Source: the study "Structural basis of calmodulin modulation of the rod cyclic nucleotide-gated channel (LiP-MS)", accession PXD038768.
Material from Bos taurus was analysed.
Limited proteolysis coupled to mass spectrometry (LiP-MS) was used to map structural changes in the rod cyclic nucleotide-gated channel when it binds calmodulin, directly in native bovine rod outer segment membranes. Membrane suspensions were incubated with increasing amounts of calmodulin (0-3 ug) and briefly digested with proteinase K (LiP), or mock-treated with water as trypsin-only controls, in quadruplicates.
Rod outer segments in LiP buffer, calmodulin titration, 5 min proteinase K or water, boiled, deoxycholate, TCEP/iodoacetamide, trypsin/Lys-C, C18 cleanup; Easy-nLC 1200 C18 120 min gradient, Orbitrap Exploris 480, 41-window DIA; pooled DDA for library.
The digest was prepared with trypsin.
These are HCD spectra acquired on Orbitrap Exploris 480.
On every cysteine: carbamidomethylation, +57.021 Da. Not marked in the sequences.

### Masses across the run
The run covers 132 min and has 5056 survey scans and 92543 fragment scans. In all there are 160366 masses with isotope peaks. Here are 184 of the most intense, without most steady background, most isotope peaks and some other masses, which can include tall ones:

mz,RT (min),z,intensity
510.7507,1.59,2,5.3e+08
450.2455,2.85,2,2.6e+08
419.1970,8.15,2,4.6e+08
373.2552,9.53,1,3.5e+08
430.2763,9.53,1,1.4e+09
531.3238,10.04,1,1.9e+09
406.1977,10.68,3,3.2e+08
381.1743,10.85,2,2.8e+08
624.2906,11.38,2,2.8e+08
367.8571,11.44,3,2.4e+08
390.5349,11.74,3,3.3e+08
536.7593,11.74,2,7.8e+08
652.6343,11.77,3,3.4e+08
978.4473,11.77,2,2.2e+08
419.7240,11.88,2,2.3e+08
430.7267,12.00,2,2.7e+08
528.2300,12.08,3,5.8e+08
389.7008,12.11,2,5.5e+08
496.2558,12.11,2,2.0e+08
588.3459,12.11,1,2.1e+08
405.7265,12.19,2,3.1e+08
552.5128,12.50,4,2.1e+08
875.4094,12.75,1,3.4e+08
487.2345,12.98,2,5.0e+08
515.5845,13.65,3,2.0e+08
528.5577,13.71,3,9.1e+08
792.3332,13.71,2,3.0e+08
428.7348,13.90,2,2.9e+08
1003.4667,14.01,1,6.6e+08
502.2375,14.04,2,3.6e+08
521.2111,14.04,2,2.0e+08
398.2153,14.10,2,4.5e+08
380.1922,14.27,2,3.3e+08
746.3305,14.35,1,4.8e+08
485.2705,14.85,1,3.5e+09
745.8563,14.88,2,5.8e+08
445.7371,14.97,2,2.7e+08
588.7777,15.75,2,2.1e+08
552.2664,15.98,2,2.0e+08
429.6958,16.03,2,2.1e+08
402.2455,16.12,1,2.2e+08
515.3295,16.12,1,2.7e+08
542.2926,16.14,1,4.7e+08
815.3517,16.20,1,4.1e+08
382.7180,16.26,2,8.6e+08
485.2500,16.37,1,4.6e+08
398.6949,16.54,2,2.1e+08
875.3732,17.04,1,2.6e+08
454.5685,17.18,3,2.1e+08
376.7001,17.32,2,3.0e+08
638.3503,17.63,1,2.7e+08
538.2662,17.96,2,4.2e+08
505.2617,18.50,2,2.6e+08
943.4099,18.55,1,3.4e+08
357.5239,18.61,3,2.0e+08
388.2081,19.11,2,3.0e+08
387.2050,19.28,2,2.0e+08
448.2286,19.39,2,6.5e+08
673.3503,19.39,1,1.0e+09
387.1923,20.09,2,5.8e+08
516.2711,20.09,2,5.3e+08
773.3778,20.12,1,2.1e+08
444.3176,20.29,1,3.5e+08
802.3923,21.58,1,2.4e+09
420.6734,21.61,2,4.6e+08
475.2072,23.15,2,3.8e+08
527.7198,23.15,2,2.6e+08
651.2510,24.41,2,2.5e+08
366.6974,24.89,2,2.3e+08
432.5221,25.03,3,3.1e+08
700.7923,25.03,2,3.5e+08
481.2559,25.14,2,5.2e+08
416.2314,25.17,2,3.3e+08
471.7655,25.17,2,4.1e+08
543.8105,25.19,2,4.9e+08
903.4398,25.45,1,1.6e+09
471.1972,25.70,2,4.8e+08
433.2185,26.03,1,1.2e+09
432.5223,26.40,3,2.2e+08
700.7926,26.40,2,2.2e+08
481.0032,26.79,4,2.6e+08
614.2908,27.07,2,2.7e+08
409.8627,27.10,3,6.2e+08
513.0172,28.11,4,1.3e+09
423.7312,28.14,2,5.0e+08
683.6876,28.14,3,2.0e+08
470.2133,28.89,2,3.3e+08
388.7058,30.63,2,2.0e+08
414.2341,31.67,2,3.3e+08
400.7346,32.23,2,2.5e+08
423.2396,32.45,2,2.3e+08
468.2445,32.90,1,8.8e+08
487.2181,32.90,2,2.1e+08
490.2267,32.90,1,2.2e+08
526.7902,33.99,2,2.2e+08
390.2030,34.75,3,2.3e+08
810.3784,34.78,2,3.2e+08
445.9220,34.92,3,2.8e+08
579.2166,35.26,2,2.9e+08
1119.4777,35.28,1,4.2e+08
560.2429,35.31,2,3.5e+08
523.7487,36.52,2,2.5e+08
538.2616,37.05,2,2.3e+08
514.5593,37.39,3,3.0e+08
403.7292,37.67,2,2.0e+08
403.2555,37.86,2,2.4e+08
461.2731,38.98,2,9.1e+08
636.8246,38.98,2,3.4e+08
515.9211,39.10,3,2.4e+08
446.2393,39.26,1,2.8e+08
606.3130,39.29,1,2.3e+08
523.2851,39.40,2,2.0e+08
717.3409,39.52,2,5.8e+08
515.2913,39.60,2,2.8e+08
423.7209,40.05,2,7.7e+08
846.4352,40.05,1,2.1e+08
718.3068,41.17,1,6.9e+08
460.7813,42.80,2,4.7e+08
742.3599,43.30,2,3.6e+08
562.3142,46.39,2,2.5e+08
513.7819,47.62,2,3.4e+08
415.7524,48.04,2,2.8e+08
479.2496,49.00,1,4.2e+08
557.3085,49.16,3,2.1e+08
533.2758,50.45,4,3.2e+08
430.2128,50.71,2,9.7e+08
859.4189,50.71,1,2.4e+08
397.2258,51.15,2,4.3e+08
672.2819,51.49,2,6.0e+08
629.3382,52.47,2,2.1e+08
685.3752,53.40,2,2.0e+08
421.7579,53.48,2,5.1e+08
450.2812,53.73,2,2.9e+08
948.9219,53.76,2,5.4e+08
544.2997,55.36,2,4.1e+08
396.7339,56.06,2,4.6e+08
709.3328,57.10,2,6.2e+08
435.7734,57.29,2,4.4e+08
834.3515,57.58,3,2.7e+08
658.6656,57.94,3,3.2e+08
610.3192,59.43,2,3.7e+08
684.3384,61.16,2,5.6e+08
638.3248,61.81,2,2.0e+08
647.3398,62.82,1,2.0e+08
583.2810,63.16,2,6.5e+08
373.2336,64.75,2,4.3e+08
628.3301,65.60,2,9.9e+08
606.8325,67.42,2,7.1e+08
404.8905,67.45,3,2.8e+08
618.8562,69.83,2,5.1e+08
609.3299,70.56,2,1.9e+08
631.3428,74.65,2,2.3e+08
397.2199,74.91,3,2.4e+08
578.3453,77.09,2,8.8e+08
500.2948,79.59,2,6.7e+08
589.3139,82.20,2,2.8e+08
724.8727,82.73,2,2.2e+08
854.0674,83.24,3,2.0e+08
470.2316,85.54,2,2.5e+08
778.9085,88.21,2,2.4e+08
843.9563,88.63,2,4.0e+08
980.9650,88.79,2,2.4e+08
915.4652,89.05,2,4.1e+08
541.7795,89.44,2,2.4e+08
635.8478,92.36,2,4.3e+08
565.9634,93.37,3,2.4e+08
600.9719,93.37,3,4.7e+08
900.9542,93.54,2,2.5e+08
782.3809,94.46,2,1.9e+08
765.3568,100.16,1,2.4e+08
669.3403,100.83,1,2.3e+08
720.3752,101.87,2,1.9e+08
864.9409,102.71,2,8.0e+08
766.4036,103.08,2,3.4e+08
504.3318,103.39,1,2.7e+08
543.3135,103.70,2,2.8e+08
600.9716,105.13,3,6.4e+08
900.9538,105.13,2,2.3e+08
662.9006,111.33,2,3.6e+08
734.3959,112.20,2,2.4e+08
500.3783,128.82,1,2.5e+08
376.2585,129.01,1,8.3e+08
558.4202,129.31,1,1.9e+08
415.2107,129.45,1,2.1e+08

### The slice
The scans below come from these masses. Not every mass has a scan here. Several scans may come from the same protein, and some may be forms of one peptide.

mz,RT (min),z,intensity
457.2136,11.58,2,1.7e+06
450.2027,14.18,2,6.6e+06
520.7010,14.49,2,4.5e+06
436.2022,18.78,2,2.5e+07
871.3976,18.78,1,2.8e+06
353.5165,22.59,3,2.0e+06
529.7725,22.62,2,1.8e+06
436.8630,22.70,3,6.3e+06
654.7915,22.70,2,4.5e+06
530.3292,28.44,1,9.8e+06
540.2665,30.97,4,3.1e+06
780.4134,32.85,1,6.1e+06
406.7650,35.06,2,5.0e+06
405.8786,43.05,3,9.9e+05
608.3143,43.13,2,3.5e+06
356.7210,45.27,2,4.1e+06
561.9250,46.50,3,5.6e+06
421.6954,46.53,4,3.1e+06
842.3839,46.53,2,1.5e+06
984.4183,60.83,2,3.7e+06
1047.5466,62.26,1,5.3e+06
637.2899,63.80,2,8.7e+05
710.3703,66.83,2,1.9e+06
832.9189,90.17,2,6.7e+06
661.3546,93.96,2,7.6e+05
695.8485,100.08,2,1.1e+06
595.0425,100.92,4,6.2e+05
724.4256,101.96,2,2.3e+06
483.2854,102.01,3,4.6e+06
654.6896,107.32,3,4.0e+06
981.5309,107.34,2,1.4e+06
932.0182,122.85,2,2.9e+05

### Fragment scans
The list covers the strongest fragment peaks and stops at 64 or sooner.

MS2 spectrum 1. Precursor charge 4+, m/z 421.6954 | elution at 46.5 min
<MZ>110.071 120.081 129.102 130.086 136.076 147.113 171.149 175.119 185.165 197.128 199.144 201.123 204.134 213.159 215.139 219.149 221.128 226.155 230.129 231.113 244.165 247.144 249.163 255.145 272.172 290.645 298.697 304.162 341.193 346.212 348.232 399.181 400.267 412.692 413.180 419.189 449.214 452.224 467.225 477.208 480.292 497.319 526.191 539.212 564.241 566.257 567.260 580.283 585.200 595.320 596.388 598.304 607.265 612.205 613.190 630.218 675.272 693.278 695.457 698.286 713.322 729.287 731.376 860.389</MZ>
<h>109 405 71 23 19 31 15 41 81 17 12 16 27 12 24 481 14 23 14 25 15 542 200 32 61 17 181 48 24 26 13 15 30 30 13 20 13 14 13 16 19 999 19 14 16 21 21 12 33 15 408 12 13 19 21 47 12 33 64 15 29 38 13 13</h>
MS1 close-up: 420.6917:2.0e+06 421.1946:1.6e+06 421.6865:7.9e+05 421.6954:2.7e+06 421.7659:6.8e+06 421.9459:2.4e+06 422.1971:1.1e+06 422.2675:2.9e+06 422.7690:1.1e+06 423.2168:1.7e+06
Leading candidate: LEDLHSEFDEQHGK
Probability: 98%
Also possible: nothing close
Source protein: Vesicle-trafficking protein SEC22b (SEC22B, F1MLE8)
Fragment ions: y1+ +K 147.113; y2+ +G 204.134; y3+ +H 341.193; y6+ +DEQ 713.322; y7+ +F 860.389; y10++ +HSE 607.265; b7++ 412.692; y1-H2O+ 129.102; y1-NH3+ 130.086; y4-NH3+ 452.224; y5-H2O+ 580.283; y5-H2O++ 290.645; a2+ 215.139; Imm-H 110.071; Imm-F 120.081

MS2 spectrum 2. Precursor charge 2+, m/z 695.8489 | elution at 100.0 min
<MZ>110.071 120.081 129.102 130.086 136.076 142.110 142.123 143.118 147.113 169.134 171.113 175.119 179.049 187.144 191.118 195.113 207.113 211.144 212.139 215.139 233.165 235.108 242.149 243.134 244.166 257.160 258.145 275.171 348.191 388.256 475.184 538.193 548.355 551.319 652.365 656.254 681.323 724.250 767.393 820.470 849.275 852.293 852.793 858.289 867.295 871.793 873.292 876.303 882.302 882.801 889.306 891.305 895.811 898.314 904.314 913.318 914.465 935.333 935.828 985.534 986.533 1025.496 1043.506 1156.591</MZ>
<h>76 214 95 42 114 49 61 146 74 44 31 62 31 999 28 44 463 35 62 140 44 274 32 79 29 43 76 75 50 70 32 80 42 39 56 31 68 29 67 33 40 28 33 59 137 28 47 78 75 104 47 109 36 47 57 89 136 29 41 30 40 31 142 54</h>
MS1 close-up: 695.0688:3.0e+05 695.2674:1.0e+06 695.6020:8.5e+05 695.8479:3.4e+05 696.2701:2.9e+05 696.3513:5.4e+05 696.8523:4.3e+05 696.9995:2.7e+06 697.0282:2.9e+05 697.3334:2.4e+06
Leading candidate: SFIEFDTYIQK
Probability: 99%
Also possible: nothing close
Source protein: Vesicle-trafficking protein SEC22b (SEC22B, F1MLE8)
Fragment ions: y1+ +K 147.113; y2+ +Q 275.171; y3+ +I 388.256; y4+ +Y 551.319; y5+ +T 652.365; y6+ +D 767.393; y7+ +F 914.465; y8+ +E 1043.506; y9+ +I 1156.591; b2+ +SF 235.108; b3+ +I 348.191; y1-H2O+ 129.102; y1-NH3+ 130.086; y2-H2O+ 257.160; y2-NH3+ 258.145; y8-H2O+ 1025.496; a2+ 207.113; Imm-F 120.081; Imm-Y 136.076

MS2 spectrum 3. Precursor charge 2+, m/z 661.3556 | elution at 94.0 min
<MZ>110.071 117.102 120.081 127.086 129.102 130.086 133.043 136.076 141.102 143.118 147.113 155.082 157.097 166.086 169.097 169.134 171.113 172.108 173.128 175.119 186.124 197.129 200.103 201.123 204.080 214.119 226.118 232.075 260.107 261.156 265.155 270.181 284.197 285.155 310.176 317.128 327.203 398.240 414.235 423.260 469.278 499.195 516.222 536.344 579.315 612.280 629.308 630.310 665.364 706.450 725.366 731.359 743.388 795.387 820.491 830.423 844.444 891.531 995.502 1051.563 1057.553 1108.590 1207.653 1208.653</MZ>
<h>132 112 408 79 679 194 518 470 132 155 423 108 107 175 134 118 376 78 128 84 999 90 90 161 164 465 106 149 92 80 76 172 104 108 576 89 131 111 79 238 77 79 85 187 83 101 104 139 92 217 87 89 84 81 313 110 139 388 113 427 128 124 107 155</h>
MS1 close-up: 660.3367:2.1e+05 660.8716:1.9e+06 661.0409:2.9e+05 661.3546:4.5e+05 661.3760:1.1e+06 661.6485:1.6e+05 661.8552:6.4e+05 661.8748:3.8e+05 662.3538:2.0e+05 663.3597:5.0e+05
Leading candidate: NVLSLTDKGEVF
Probability: 99%
Also possible: nothing close
Source protein: Integrin beta-1 (ITGB1, P53712)
Fragment ions: y1+ +F 166.086; y2+ +V 265.155; y5+ +KGE 579.315; y7+ +TD 795.387; y9+ +SL 995.502; y10+ +L 1108.590; y11+ +V 1207.653; b2+ +NV 214.119; b3+ +L 327.203; b4+ +S 414.235; b7+ +LTD 743.388; b10+ +KGE 1057.553; b3-NH3+ 310.176; a2+ 186.124; Imm-F 120.081; y11+ iso1 1208.653

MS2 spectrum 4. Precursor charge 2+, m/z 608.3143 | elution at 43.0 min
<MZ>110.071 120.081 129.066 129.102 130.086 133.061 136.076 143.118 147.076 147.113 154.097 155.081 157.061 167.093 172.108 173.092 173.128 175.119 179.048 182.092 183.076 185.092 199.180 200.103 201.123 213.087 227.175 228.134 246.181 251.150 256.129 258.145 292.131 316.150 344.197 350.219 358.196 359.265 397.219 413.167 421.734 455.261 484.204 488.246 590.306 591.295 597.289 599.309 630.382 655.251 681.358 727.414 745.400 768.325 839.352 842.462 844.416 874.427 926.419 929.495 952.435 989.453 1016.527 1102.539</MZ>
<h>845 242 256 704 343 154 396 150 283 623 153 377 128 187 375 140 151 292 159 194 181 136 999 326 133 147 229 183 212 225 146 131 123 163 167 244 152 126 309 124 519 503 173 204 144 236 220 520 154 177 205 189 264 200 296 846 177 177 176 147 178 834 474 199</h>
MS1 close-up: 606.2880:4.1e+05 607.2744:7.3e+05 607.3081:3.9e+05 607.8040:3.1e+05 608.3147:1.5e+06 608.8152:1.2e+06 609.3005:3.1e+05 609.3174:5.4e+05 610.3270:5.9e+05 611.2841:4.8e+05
Leading candidate: LLDENENLQK
Probability: 90%
Also possible: nothing close
Source protein: Phosphoprotein membrane anchor with glycosphingolipid microdomains 1 (PAG1, F1MQC1)
Fragment ions: y1+ +K 147.113; y7+ 874.427; y8+ +D 989.453; y9+ +L 1102.539; b2+ +LL 227.175; y1-H2O+ 129.102; y1-NH3+ 130.086; y2-NH3+ 258.145; a2+ 199.180; precursor-H2O++ 599.309

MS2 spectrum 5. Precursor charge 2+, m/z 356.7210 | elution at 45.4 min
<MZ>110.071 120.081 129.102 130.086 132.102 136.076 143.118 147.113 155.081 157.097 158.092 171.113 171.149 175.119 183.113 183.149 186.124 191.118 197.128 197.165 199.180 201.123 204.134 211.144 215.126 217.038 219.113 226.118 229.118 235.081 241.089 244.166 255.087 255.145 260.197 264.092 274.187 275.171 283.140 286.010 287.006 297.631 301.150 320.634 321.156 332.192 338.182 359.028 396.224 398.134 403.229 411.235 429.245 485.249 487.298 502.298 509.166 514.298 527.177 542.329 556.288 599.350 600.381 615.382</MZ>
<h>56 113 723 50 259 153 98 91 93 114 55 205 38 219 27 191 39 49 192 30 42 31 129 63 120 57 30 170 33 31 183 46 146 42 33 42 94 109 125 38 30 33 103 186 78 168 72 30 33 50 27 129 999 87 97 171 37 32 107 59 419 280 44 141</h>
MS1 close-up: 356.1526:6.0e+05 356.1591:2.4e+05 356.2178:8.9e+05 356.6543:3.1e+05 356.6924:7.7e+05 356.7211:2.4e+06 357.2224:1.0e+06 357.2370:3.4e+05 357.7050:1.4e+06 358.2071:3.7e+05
Leading candidate: IGLPGAGK
Probability: 99%
Also possible: nothing close
Source protein: Heterogeneous nuclear ribonucleoprotein U (HNRNPU, A2VDN7)
Fragment ions: y1+ +K 147.113; y2+ +G 204.134; y3+ +A 275.171; y4+ +G 332.192; y5+ +P 429.245; y5++ 215.126; y6+ +L 542.329; y7+ +G 599.350; b2+ +IG 171.113; y1-H2O+ 129.102; y1-NH3+ 130.086; y2-H2O+ 186.124; a2+ 143.118; int(PGA) 226.118; int(PGAG) 283.140

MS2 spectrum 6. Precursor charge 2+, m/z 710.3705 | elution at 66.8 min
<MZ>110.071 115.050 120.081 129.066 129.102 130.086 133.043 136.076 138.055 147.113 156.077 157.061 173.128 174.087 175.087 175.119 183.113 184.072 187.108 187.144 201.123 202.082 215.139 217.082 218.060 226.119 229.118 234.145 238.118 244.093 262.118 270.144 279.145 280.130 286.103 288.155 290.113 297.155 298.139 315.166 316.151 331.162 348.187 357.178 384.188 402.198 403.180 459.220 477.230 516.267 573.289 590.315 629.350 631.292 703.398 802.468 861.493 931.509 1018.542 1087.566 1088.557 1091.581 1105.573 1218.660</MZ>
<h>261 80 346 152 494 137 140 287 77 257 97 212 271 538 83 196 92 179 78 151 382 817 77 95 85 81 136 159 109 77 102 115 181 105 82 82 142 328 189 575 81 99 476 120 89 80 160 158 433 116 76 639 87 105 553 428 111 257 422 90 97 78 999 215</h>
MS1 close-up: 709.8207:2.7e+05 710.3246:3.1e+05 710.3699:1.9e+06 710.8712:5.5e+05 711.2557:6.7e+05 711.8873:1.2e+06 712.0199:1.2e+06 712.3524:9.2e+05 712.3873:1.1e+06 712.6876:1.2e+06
Leading candidate: NSLSSEVILENSK
Probability: 99%
Also possible: nothing close
Source protein: Integrin beta-1 (ITGB1, P53712)
Fragment ions: y1+ +K 147.113; y2+ +S 234.145; y3+ +N 348.187; y4+ +E 477.230; y5+ +L 590.315; y6+ +I 703.398; y7+ +V 802.468; y8+ +E 931.509; y9+ +S 1018.542; y10+ +S 1105.573; y11+ +L 1218.660; b2+ +NS 202.082; b3+ +L 315.166; b4+ +S 402.198; y1-H2O+ 129.102; y1-NH3+ 130.086; y3-NH3+ 331.162; y4-H2O+ 459.220; y5-NH3+ 573.289; y10-H2O+ 1087.566; y10-NH3+ 1088.557; b2-H2O+ 184.072; b3-H2O+ 297.155; b3-NH3+ 298.139; b4-H2O+ 384.188; a2+ 174.087; int(SL-CO) 173.128; int(SL-H2O) 183.113; int(SL) 201.123; int(SE) 217.082; int(EV) 229.118; int(EN) 244.093; int(SLS-H2O) 270.144; int(SLS) 288.155; int(SEV) 316.151; int(LEN) 357.178; int(SSEV) 403.180

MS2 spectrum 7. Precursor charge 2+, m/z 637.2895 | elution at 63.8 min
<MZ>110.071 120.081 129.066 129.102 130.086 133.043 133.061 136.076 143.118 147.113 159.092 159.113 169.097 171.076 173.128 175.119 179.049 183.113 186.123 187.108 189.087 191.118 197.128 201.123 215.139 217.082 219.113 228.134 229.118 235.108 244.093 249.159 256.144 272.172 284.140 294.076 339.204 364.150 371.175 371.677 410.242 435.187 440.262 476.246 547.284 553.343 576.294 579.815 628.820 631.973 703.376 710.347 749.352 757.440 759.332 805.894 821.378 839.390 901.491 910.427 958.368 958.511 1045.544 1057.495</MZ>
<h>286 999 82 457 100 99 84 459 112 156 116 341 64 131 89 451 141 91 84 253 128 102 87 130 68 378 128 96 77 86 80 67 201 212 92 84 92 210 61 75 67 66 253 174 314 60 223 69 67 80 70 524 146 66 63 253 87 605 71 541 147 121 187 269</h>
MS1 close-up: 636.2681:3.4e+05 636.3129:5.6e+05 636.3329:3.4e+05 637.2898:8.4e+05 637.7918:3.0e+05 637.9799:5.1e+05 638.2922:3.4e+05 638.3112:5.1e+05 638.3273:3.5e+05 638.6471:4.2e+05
Leading candidate: TDFAEYASVDR
Probability: 99%
Also possible: nothing close
Source protein: Phosphoprotein membrane anchor with glycosphingolipid microdomains 1 (PAG1, F1MQC1)
Fragment ions: y1+ +R 175.119; y4+ +SVD 476.246; y5+ +A 547.284; y6+ +Y 710.347; y7+ +E 839.390; y8+ +A 910.427; y9+ +F 1057.495; b2+ +TD 217.082; b3+ +F 364.150; b4+ +A 435.187; y7-H2O+ 821.378; a2+ 189.087; int(SV-CO) 159.113; int(SV-H2O) 169.097; int(SV) 187.108; int(FA-CO) 191.118; int(FA) 219.113; int(YA) 235.108; Imm-F 120.081; Imm-Y 136.076

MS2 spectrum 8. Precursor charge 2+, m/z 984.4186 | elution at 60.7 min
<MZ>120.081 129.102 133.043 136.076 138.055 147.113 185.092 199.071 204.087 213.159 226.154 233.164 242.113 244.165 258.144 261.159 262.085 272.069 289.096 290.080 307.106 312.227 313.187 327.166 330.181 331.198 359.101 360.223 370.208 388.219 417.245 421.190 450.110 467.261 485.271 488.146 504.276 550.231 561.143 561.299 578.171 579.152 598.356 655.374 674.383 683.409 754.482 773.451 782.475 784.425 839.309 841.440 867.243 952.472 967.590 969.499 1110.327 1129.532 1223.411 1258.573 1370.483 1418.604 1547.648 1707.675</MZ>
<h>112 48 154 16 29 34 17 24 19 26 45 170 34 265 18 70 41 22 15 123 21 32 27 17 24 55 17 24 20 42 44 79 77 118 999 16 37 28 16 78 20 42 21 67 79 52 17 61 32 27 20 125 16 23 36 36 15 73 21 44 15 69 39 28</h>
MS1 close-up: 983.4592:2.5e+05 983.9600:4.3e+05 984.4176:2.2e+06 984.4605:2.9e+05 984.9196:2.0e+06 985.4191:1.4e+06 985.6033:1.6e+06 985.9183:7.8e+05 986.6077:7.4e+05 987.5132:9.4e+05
Leading candidate: FICECECQGEGIPGSPK
Probability: 99%
Also possible: nothing close
Source protein: Integrin beta-1 (ITGB1, P53712)
Fragment ions: y1+ +K 147.113; y2+ +P 244.165; y3+ +S 331.198; y4+ +G 388.219; y5+ +P 485.271; y6+ +I 598.356; y7+ +G 655.374; y8+ +E 784.425; y9+ +G 841.440; y10+ +Q 969.499; y11+ +C 1129.532; y12+ +E 1258.573; y13+ +C 1418.604; y14+ +E 1547.648; y15+ +C 1707.675; b2+ +FI 261.159; b3+ +C 421.190; b4+ +E 550.231; b6+ +CE 839.309; b11+ 1370.483; y1-H2O+ 129.102; y2-H2O+ 226.154; y3-H2O+ 313.187; y4-H2O+ 370.208; y5-H2O+ 467.261; y10-NH3+ 952.472; a2+ 233.164; int(SP) 185.092; int(PGS) 242.113; int(CE-CO) 262.085; int(CE-H2O) 272.069; int(CQ) 289.096; int(CE) 290.080; int(CEC) 450.110; int(CECQ) 578.171; int(CECE) 579.152; Imm-F 120.081; Imm-C(cam) 133.043

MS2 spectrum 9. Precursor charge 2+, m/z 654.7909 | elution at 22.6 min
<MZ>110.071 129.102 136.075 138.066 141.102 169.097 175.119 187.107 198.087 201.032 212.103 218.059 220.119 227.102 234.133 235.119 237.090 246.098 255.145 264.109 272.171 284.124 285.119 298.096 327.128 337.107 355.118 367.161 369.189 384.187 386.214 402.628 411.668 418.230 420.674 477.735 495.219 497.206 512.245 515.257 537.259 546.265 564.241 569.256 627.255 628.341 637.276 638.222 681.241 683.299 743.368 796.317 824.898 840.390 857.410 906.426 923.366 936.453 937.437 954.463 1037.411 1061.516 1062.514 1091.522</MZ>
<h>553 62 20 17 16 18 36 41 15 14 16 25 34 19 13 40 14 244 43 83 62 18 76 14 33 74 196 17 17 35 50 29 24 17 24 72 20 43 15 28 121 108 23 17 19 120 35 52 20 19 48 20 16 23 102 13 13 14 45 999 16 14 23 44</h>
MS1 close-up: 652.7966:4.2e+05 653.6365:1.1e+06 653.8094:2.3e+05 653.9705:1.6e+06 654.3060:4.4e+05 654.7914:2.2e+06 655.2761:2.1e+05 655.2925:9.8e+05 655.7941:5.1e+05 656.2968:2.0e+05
Leading candidate: GCHPNDIENPR
Probability: 99%
Also possible: nothing close
Source protein: Integrin beta-1 (ITGB1, P53712)
Fragment ions: y1+ +R 175.119; y2+ +P 272.171; y3+ +N 386.214; y4+ +E 515.257; y5+ +I 628.341; y6+ +D 743.368; y7+ +N 857.410; y8+ +P 954.463; y8++ 477.735; y9+ +H 1091.522; y9++ 546.265; b2+ +GC 218.059; b3+ +H 355.118; b6+ +PND 681.241; b8+ +IE 923.366; b9+ +N 1037.411; y2-NH3+ 255.145; y3-NH3+ 369.189; y7-NH3+ 840.390; y8-H2O+ 936.453; y8-NH3+ 937.437; y9-H2O++ 537.259; b3-H2O+ 337.107; int(PN) 212.103; int(HP) 235.119; int(CH) 298.096; int(PND) 327.128; int(PNDIE) 569.256; int(PNDIEN) 683.299; Imm-H 110.071

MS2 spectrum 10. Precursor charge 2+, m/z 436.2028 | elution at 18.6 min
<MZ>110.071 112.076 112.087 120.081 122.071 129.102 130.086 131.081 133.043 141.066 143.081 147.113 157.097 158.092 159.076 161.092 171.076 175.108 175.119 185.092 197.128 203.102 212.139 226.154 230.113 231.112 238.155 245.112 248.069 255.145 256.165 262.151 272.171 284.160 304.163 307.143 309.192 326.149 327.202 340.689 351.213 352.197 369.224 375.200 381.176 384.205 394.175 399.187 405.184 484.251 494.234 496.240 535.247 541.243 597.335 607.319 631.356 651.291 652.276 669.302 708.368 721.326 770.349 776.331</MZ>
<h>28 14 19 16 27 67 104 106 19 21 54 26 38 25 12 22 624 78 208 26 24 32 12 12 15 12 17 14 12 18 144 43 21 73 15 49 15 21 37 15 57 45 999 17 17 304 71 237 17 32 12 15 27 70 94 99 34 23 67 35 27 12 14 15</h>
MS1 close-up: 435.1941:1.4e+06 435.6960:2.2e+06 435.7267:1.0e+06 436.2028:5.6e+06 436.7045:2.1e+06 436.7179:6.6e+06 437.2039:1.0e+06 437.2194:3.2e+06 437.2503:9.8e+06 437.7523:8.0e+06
Leading candidate: TTQFSCK
Probability: 90%
Also possible: nothing close
Source protein: Fatty acid-binding protein 5 (FABP5, P55052)
Fragment ions: y1+ +K 147.113; y2+ +C 307.143; y3+ +S 394.175; y4+ +F 541.243; y5+ +Q 669.302; y6+ +T 770.349; b2+ +TT 203.102; y1-H2O+ 129.102; y1-NH3+ 130.086; y5-H2O+ 651.291; y5-NH3+ 652.276; y5-H2O++ 326.149; b2-H2O+ 185.092; a2+ 175.108; Imm-F 120.081; Imm-C(cam) 133.043

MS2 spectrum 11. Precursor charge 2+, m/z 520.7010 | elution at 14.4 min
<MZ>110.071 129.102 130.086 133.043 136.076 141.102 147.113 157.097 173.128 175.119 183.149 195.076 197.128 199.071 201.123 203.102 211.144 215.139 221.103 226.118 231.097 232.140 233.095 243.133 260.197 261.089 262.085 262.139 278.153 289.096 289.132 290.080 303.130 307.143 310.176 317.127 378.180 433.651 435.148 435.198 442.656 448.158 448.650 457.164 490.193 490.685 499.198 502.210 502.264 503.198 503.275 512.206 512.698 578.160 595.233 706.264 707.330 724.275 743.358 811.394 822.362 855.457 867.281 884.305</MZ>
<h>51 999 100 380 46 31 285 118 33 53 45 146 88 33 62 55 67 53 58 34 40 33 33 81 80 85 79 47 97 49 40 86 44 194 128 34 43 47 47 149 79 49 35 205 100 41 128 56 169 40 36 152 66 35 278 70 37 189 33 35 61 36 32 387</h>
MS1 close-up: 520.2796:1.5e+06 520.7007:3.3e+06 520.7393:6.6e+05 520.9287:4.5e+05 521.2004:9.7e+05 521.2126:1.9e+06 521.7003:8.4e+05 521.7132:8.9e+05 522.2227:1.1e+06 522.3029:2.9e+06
Leading candidate: GVCECGACK
Probability: 99%
Also possible: nothing close
Source protein: Integrin beta-1 (ITGB1, P53712)
Fragment ions: y1+ +K 147.113; y2+ +C 307.143; y3+ +A 378.180; y4+ +G 435.198; y5+ +C 595.233; y6+ +E 724.275; y7+ +C 884.305; y7++ 442.656; b2+ +GV 157.097; b3+ +C 317.127; y1-NH3+ 130.086; y6-H2O+ 706.264; y7-NH3+ 867.281; y7-H2O++ 433.651; a2+ 129.102; a3+ 289.132; int(CE-CO) 262.085; int(CGA) 289.096; int(CE) 290.080; Imm-C(cam) 133.043

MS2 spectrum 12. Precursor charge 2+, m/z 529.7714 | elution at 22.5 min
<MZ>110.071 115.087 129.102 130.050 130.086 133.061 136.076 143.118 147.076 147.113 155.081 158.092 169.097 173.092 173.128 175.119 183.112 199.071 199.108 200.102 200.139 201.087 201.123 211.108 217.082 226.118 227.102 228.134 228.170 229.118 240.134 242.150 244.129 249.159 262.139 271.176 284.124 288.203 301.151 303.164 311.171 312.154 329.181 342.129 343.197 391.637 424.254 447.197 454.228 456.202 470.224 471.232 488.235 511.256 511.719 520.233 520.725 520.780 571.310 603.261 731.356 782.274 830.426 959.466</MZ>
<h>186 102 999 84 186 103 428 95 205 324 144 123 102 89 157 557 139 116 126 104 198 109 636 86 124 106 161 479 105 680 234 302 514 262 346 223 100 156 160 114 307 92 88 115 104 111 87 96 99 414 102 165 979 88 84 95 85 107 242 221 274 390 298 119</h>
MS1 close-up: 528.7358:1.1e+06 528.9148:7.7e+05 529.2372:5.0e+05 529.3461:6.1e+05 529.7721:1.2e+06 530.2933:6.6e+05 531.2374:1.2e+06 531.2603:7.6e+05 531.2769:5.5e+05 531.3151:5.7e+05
Leading candidate: VEVKDPEDK
Probability: 99%
Also possible: nothing close
Source protein: Transmembrane emp24 domain-containing protein 9 (TMED9, Q3T133)
Fragment ions: y1+ +K 147.113; y2+ +D 262.139; y4+ +PE 488.235; y5+ +D 603.261; y6+ +K 731.356; y7+ +V 830.426; y8+ +E 959.466; b2+ +VE 229.118; b5+ +VKD 571.310; y1-H2O+ 129.102; y1-NH3+ 130.086; y2-H2O+ 244.129; y4-H2O+ 470.224; y8-H2O++ 471.232; b2-H2O+ 211.108; a2+ 201.123; int(DPE) 342.129; int(VKD) 343.197

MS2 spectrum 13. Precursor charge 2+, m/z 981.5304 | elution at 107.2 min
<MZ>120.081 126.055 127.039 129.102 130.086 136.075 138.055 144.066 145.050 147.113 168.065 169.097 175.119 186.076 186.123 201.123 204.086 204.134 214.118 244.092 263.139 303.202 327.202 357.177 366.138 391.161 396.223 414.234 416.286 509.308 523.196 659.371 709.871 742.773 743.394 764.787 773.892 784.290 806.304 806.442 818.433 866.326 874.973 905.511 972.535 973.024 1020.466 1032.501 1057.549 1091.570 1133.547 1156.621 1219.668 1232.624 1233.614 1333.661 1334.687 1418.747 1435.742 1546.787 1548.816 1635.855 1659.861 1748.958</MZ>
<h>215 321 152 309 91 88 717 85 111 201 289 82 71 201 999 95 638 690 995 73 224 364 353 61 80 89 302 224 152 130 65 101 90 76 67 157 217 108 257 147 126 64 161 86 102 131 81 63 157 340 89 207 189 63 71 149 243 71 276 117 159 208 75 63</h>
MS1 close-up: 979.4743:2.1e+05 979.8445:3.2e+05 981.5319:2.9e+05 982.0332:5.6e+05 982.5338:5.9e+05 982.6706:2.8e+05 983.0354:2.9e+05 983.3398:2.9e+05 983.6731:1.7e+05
Compared with scan 3, the neutral mass is about 640.35 Da heavier. Shared peaks include that scan's b2+, b3+, b4+, b7+ and b10+. Shifted by that mass: that scan's y1+ to 806.442 (y7+ here), y2+ to 905.511 (y8+ here), y5+ to 1219.668 (y11+ here), y7+ to 1435.742 (y13+ here), y9+ to 1635.855 (y15+ here).
Leading candidate: NVLSLTDKGEVFNELVGK
Probability: 99%
Also possible: nothing close
Source protein: Integrin beta-1 (ITGB1, P53712)
Fragment ions: y1+ +K 147.113; y2+ +G 204.134; y3+ +V 303.202; y4+ +L 416.286; y6+ +NE 659.371; y7+ +F 806.442; y8+ +V 905.511; y10+ +GE 1091.570; y11+ +K 1219.668; y12+ +D 1334.687; y13+ +T 1435.742; y14+ +L 1548.816; y15+ +S 1635.855; y15++ 818.433; y16+ +L 1748.958; y16++ 874.973; b2+ +NV 214.118; b3+ +L 327.202; b4+ +S 414.234; b7+ +LTD 743.394; b10+ +KGE 1057.549; b11+ +V 1156.621; b14+ +FNE 1546.787; b14++ 773.892; b15+ +L 1659.861; y1-H2O+ 129.102; y1-NH3+ 130.086; b4-H2O+ 396.223; b5-H2O+ 509.308; a2+ 186.123; precursor-NH3++ 973.024; int(LS) 201.123; int(NE) 244.092; int(NEL) 357.177; int(FNE) 391.161; Imm-F 120.081

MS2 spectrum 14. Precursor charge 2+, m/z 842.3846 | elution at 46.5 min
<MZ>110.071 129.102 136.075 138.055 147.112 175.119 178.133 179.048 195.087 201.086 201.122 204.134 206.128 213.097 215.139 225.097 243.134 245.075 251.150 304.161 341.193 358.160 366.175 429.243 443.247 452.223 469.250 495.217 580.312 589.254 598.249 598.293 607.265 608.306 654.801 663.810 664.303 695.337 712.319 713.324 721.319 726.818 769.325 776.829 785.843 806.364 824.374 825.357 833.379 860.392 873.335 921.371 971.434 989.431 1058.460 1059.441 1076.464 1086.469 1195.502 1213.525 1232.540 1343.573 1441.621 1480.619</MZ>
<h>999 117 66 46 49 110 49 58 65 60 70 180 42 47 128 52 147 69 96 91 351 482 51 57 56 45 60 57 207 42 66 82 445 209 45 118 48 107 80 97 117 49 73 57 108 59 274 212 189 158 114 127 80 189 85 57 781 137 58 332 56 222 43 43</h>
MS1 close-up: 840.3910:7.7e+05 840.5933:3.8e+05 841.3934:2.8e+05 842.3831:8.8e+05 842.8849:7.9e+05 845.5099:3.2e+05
The same neutral mass as scan 1, at another charge and at about the same time. The peaks in common include that scan's y1+, y2+, y3+, y6+, y7+ and y10++.
Leading candidate: LEDLHSEFDEQHGK
Probability: 99%
Also possible: nothing close
Source protein: Vesicle-trafficking protein SEC22b (SEC22B, F1MLE8)
Fragment ions: y1+ +K 147.112; y2+ +G 204.134; y3+ +H 341.193; y4+ +Q 469.250; y5+ +E 598.293; y6+ +D 713.324; y7+ +F 860.392; y8+ +E 989.431; y8++ 495.217; y9+ +S 1076.464; y10+ +H 1213.525; y10++ 607.265; y11++ +L 663.810; y12+ +D 1441.621; y12++ 721.319; y13++ +E 785.843; b2+ +LE 243.134; b3+ +D 358.160; b5+ +LH 608.306; b6+ +S 695.337; b7+ +E 824.374; b8+ +F 971.434; b9+ +D 1086.469; b11+ +EQ 1343.573; b12+ +H 1480.619; b13++ +G 769.325; y1-H2O+ 129.102; y4-NH3+ 452.223; y9-H2O+ 1058.460; y9-NH3+ 1059.441; y10-H2O+ 1195.502; y10-H2O++ 598.249; y11-H2O++ 654.801; y12-H2O++ 712.319; y13-H2O++ 776.829; b7-H2O+ 806.364; a2+ 215.139; a5+ 580.312; precursor-H2O++ 833.379; int(HG) 195.087; int(HS) 225.097; int(ED) 245.075; int(LH) 251.150; int(DLH) 366.175; Imm-H 110.071

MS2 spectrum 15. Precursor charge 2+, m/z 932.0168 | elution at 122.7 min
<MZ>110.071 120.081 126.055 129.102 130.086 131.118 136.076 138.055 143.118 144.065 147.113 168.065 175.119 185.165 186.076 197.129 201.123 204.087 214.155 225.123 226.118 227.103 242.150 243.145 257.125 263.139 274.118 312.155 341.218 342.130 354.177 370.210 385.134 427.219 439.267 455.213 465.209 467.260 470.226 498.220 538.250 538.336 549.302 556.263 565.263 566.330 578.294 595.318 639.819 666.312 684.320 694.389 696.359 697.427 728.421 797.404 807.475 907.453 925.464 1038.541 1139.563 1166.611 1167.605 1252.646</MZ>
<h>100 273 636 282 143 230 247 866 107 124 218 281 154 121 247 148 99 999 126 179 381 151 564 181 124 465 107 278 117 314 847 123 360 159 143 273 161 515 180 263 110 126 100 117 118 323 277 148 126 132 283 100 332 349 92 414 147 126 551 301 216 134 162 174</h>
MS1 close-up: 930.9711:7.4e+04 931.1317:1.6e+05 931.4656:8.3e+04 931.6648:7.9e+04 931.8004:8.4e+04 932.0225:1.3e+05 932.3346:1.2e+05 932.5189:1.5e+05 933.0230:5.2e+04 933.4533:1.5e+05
Leading candidate: LQPEDITQIQPQQLVL
Probability: 85%
Also possible: nothing close
Source protein: Integrin beta-1 (ITGB1, P53712)
Fragment ions: y6+ 697.427; b2+ +LQ 242.150; b6+ 696.359; b7+ +T 797.404; b8+ +Q 925.464; b9+ +I 1038.541; b10+ +Q 1166.611; b2-NH3+ 225.123; b5-H2O+ 565.263; b8-H2O+ 907.453; a2+ 214.155; b10+ iso1 1167.605

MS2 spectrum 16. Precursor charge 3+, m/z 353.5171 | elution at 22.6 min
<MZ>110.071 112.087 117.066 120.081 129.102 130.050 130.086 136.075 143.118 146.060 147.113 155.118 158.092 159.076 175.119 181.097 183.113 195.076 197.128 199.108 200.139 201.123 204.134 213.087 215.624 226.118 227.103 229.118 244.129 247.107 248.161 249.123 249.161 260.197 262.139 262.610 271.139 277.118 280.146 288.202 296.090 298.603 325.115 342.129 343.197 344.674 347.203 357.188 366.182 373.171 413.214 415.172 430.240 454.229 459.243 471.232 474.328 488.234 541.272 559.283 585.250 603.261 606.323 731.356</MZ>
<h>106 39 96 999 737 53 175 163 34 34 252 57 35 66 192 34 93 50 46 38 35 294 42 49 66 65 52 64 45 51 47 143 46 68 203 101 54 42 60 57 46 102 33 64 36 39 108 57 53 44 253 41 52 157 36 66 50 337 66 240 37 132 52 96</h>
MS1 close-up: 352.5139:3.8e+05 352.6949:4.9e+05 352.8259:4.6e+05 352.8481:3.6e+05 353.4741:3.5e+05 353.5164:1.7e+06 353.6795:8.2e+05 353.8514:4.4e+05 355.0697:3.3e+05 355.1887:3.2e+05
The same neutral mass as scan 12, in a different charge state and at about the same time. Recurring here: scan 12's b2+, y1+, y2+, y4+, y5+ and y6+.
Leading candidate: VEVKDPEDK
Probability: 99%
Also possible: nothing close
Source protein: Transmembrane emp24 domain-containing protein 9 (TMED9, Q3T133)
Fragment ions: y1+ +K 147.113; y2+ +D 262.139; y4+ +PE 488.234; y5+ +D 603.261; y6+ +K 731.356; y6++ 366.182; b2+ +VE 229.118; y1-H2O+ 129.102; y1-NH3+ 130.086; y2-H2O+ 244.129; y3-H2O+ 373.171; y5-H2O+ 585.250; y8-H2O++ 471.232; a2+ 201.123; int(DPE) 342.129; int(VKD) 343.197

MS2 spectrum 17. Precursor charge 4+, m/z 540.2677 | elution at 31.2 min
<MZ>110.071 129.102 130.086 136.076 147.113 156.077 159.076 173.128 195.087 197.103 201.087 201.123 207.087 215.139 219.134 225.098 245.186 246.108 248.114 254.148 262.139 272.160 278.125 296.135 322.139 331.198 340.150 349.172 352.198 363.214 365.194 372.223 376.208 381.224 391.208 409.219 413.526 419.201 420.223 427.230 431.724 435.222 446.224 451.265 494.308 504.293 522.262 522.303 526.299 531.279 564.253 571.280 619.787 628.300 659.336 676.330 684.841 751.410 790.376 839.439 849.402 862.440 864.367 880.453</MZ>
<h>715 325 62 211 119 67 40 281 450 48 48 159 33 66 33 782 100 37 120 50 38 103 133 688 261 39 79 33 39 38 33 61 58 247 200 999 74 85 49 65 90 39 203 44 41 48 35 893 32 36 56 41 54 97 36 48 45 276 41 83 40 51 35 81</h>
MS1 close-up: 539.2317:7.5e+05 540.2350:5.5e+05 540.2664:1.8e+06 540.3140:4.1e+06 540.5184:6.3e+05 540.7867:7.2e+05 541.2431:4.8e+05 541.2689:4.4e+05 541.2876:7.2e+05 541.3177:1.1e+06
Leading candidate: KPRPHSGDHENLMNVPSDK
Probability: 99%
Also possible: nothing close
Source protein: Phosphoprotein membrane anchor with glycosphingolipid microdomains 1 (PAG1, F1MQC1)
Fragment ions: y1+ +K 147.113; y2+ +D 262.139; y3+ +S 349.172; y4+ +P 446.224; y6+ +NV 659.336; y7+ +M 790.376; b7+++ 254.148; b10++ +DHE 571.280; b11++ +N 628.300; b11+++ 419.201; b12++ +L 684.841; y1-H2O+ 129.102; y1-NH3+ 130.086; b11-NH3++ 619.787; b12-NH3++ 676.330; Imm-H 110.071

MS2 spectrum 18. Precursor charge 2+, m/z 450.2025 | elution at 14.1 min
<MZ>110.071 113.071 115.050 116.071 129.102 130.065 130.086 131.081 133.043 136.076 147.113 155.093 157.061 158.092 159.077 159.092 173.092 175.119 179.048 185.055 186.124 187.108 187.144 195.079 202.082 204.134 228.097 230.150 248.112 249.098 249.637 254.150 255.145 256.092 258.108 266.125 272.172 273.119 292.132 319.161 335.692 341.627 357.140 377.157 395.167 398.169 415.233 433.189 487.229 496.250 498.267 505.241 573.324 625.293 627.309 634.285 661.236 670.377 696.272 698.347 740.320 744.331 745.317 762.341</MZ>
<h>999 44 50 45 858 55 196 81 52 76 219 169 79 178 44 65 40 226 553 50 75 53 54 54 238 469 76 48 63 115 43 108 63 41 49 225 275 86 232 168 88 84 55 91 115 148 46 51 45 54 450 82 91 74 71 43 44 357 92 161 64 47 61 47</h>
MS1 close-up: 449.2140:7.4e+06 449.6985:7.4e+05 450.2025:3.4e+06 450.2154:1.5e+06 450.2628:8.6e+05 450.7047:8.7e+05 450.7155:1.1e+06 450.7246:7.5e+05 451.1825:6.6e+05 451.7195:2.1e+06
Leading candidate: HQEWDGK
Probability: 99%
Also possible: nothing close
Source protein: Fatty acid-binding protein 5 (FABP5, P55052)
Fragment ions: y1+ +K 147.113; y2+ +G 204.134; y3+ +D 319.161; y4+ +W 505.241; y5+ +E 634.285; y6+ +Q 762.341; b2+ +HQ 266.125; b3+ +E 395.167; b5+ +WD 696.272; y1-H2O+ 129.102; y1-NH3+ 130.086; y2-H2O+ 186.124; y2-NH3+ 187.108; y4-H2O+ 487.229; y6-H2O+ 744.331; y6-NH3+ 745.317; b2-H2O+ 248.112; b2-NH3+ 249.098; Imm-H 110.071; Imm-W 159.092

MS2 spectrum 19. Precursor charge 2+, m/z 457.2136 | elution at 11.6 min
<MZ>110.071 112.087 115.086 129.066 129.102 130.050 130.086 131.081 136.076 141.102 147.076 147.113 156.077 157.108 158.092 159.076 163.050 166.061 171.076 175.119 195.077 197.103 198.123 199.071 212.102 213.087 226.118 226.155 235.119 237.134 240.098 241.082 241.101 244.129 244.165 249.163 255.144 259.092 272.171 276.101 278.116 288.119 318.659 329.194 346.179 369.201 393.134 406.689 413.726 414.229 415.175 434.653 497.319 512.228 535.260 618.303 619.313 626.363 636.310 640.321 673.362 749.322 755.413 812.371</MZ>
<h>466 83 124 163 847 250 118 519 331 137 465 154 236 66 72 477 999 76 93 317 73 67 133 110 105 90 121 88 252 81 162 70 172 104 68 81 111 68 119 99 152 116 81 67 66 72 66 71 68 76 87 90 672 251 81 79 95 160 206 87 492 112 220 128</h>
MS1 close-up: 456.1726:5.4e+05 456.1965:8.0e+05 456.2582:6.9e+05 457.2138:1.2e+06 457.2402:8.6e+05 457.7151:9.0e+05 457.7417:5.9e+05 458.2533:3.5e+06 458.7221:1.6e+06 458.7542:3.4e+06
Leading candidate: TGDKPHMQ
Probability: 99%
Also possible: nothing close
Source protein: Succinate dehydrogenase [ubiquinone] iron-sulfur subunit, mitochondrial (SDHB, Q3T189)
Fragment ions: y1+ +Q 147.076; y2+ +M 278.116; y3+ +H 415.175; y4+ +P 512.228; y5+ +K 640.321; y7+ +GD 812.371; y7++ 406.689; b2+ +TG 159.076; b6+ 636.310; b6++ 318.659; y1-H2O+ 129.066; y1-NH3+ 130.050; b6-H2O+ 618.303; a2+ 131.081; Imm-H 110.071

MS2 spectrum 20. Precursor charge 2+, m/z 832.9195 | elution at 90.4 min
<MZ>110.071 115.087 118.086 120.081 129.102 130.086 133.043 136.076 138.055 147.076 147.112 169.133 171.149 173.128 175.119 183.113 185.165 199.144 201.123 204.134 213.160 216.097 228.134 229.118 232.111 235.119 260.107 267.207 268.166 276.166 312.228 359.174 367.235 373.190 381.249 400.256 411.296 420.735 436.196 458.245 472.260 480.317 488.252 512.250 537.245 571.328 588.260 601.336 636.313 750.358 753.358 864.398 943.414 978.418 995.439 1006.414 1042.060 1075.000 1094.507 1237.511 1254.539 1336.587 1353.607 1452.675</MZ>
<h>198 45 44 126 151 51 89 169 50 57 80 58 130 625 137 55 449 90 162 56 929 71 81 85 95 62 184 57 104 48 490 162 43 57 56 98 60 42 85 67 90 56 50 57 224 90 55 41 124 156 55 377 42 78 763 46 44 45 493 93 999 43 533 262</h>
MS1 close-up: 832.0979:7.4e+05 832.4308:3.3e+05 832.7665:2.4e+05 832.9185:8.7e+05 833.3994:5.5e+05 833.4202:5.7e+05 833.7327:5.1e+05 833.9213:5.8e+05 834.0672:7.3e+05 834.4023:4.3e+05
Leading candidate: LVVVCVMNNVTCTR
Probability: 99%
Also possible: nothing close
Source protein: Fatty acid-binding protein 5 (FABP5, P55052)
Fragment ions: y1+ +R 175.119; y2+ +T 276.166; y3+ +C 436.196; y4+ +T 537.245; y5+ +V 636.313; y6+ +N 750.358; y7+ +N 864.398; y8+ +M 995.439; y9+ +V 1094.507; y10+ +C 1254.539; y11+ +V 1353.607; y12+ +V 1452.675; b2+ +LV 213.160; b3+ +V 312.228; b4+ +V 411.296; b5+ +C 571.328; y8-NH3+ 978.418; y10-NH3+ 1237.511; y11-NH3+ 1336.587; a2+ 185.165; int(VV-CO) 171.149; int(VT-CO) 173.128; int(VT-H2O) 183.113; int(VV) 199.144; int(VT) 201.123; int(VC-CO) 232.111; int(VC) 260.107; int(VVC) 359.174; int(VVVC) 458.245; Imm-C(cam) 133.043

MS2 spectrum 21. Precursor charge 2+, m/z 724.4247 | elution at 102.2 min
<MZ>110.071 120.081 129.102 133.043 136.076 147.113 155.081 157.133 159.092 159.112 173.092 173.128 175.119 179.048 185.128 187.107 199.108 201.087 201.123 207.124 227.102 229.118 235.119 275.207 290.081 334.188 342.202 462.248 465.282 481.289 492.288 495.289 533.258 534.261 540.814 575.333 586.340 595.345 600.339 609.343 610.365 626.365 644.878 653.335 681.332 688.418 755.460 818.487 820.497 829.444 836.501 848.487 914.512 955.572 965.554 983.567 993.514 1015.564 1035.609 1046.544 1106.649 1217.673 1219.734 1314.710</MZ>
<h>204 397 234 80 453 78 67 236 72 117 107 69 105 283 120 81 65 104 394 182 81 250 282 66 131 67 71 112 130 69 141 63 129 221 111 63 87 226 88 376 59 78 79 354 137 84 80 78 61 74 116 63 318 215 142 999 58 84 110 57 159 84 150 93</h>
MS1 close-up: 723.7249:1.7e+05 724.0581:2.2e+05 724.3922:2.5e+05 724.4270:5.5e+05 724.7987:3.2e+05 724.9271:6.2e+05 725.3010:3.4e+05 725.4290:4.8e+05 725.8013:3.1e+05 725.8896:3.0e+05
Leading candidate: EVLAGRPLFPHVL
Probability: 99%
Also possible: nothing close
Source protein: Heterogeneous nuclear ribonucleoprotein U (HNRNPU, A2VDN7)
Fragment ions: y4+ 465.282; y9+ 1035.609; y10+ +A 1106.649; y11+ +L 1219.734; y11++ 610.365; b2+ +EV 229.118; b3+ +L 342.202; b6+ +AGR 626.365; b8+ +PL 836.501; b9+ +F 983.567; b9++ 492.288; b10++ +P 540.814; b11+ +H 1217.673; b11++ 609.343; y8-NH3++ 481.289; b8-H2O+ 818.487; b9-H2O+ 965.554; b11-H2O++ 600.339; a2+ 201.123; a9+ 955.572; int(LA-CO) 157.133; int(LA) 185.128; int(PH-CO) 207.124; int(PH) 235.119; int(PHV) 334.188; Imm-H 110.071; Imm-F 120.081

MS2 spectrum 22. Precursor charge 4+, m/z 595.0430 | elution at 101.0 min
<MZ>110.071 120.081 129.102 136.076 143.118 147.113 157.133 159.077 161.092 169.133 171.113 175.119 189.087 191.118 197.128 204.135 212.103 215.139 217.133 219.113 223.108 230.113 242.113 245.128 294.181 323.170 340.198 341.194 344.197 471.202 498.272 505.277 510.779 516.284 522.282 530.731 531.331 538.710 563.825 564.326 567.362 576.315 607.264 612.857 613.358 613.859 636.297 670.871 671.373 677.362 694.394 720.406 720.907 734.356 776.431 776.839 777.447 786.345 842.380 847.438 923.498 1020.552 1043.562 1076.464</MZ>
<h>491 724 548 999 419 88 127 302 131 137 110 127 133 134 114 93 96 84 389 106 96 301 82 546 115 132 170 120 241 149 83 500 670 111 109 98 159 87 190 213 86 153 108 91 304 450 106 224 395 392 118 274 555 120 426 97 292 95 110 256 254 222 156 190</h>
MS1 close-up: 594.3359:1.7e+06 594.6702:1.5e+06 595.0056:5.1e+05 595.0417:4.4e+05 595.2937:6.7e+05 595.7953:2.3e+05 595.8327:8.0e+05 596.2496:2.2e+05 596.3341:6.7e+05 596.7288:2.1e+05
Relative to scan 14, the neutral mass is about 693.39 Da heavier. The peaks in common include scan 14's y1+, y2+, y3+, y9+ and y10++.
Leading candidate: KLAFAYLEDLHSEFDEQHGK
Probability: 90%
Also possible: nothing close
Source protein: Vesicle-trafficking protein SEC22b (SEC22B, F1MLE8)
Fragment ions: y1+ +K 147.113; y2+ +G 204.135; y3+ +H 341.194; y9+ 1076.464; y10++ +H 607.264; y14++ 842.380; b5+ 531.331; b6+ +Y 694.394; y1-H2O+ 129.102; y13-H2O++ 776.839; b6-NH3+ 677.362; Imm-H 110.071; Imm-F 120.081; Imm-Y 136.076

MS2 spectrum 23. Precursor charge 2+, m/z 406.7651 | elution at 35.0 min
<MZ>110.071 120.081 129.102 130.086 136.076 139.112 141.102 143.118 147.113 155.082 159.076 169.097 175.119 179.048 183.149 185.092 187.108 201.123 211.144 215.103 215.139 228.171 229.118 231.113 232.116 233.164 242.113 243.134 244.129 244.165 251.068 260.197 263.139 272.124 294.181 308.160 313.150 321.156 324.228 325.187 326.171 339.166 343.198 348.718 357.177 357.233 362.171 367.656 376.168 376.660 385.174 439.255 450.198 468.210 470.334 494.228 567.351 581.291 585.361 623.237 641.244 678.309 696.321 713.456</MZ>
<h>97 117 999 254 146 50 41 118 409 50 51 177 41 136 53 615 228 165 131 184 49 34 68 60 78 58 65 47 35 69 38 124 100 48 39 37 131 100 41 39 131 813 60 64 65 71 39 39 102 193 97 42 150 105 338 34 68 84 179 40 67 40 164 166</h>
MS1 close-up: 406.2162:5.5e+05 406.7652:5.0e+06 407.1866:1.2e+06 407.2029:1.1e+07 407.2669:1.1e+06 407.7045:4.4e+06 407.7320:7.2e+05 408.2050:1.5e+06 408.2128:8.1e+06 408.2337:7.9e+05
Leading candidate: none found

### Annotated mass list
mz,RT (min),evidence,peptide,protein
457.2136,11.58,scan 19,TGDKPHMQ,SDHB
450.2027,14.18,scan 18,HQEWDGK,FABP5
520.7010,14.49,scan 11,GVCECGACK,ITGB1
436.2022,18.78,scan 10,TTQFSCK,FABP5
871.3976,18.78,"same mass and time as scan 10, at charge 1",TTQFSCK,FABP5
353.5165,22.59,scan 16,VEVKDPEDK,TMED9
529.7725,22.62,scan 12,VEVKDPEDK,TMED9
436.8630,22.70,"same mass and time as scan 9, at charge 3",GCHPNDIENPR,ITGB1
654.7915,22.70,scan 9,GCHPNDIENPR,ITGB1
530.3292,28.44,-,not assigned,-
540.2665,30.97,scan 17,KPRPHSGDHENLMNVPSDK,PAG1
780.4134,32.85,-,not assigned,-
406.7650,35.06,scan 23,not assigned,-
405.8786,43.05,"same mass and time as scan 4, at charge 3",LLDENENLQK,PAG1
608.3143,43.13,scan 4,LLDENENLQK,PAG1
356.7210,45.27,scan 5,IGLPGAGK,HNRNPU
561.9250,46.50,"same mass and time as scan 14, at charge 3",LEDLHSEFDEQHGK,SEC22B
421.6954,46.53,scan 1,LEDLHSEFDEQHGK,SEC22B
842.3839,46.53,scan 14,LEDLHSEFDEQHGK,SEC22B
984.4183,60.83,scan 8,FICECECQGEGIPGSPK,ITGB1
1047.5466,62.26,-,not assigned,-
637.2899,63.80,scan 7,TDFAEYASVDR,PAG1
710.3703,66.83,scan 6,NSLSSEVILENSK,ITGB1
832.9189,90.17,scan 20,LVVVCVMNNVTCTR,FABP5
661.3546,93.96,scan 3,NVLSLTDKGEVF,ITGB1
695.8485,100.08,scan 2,SFIEFDTYIQK,SEC22B
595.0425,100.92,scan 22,KLAFAYLEDLHSEFDEQHGK,SEC22B
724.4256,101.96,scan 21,EVLAGRPLFPHVL,HNRNPU
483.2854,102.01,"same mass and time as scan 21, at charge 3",EVLAGRPLFPHVL,HNRNPU
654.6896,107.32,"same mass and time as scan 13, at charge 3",NVLSLTDKGEVFNELVGK,ITGB1
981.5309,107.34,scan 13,NVLSLTDKGEVFNELVGK,ITGB1
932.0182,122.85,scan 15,LQPEDITQIQPQQLVL,ITGB1

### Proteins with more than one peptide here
- Scans 1, 2, 14 and 22: 3 peptides of Vesicle-trafficking protein SEC22b (SEC22B, F1MLE8). These scans cover residues 82-101 and 111-121 of its 251 residues.
- Scans 3, 6, 8, 9, 11, 13 and 15: 7 peptides of Integrin beta-1 (ITGB1, P53712). These scans cover residues 74-84, 106-121, 221-238, 376-388, 460-476 and 611-619 of its 798 residues.
- Scans 4, 7 and 17: 3 peptides of Phosphoprotein membrane anchor with glycosphingolipid microdomains 1 (PAG1, F1MQC1). These scans cover residues 45-63, 222-232 and 264-273 of its 434 residues.
- Scans 5 and 21: 2 peptides of Heterogeneous nuclear ribonucleoprotein U (HNRNPU, A2VDN7). These scans cover residues 437-449 and 503-510 of its 825 residues.
- Scans 10, 18 and 20: 3 peptides of Fatty acid-binding protein 5 (FABP5, P55052). These scans cover residues 62-68, 97-103 and 116-129 of its 135 residues.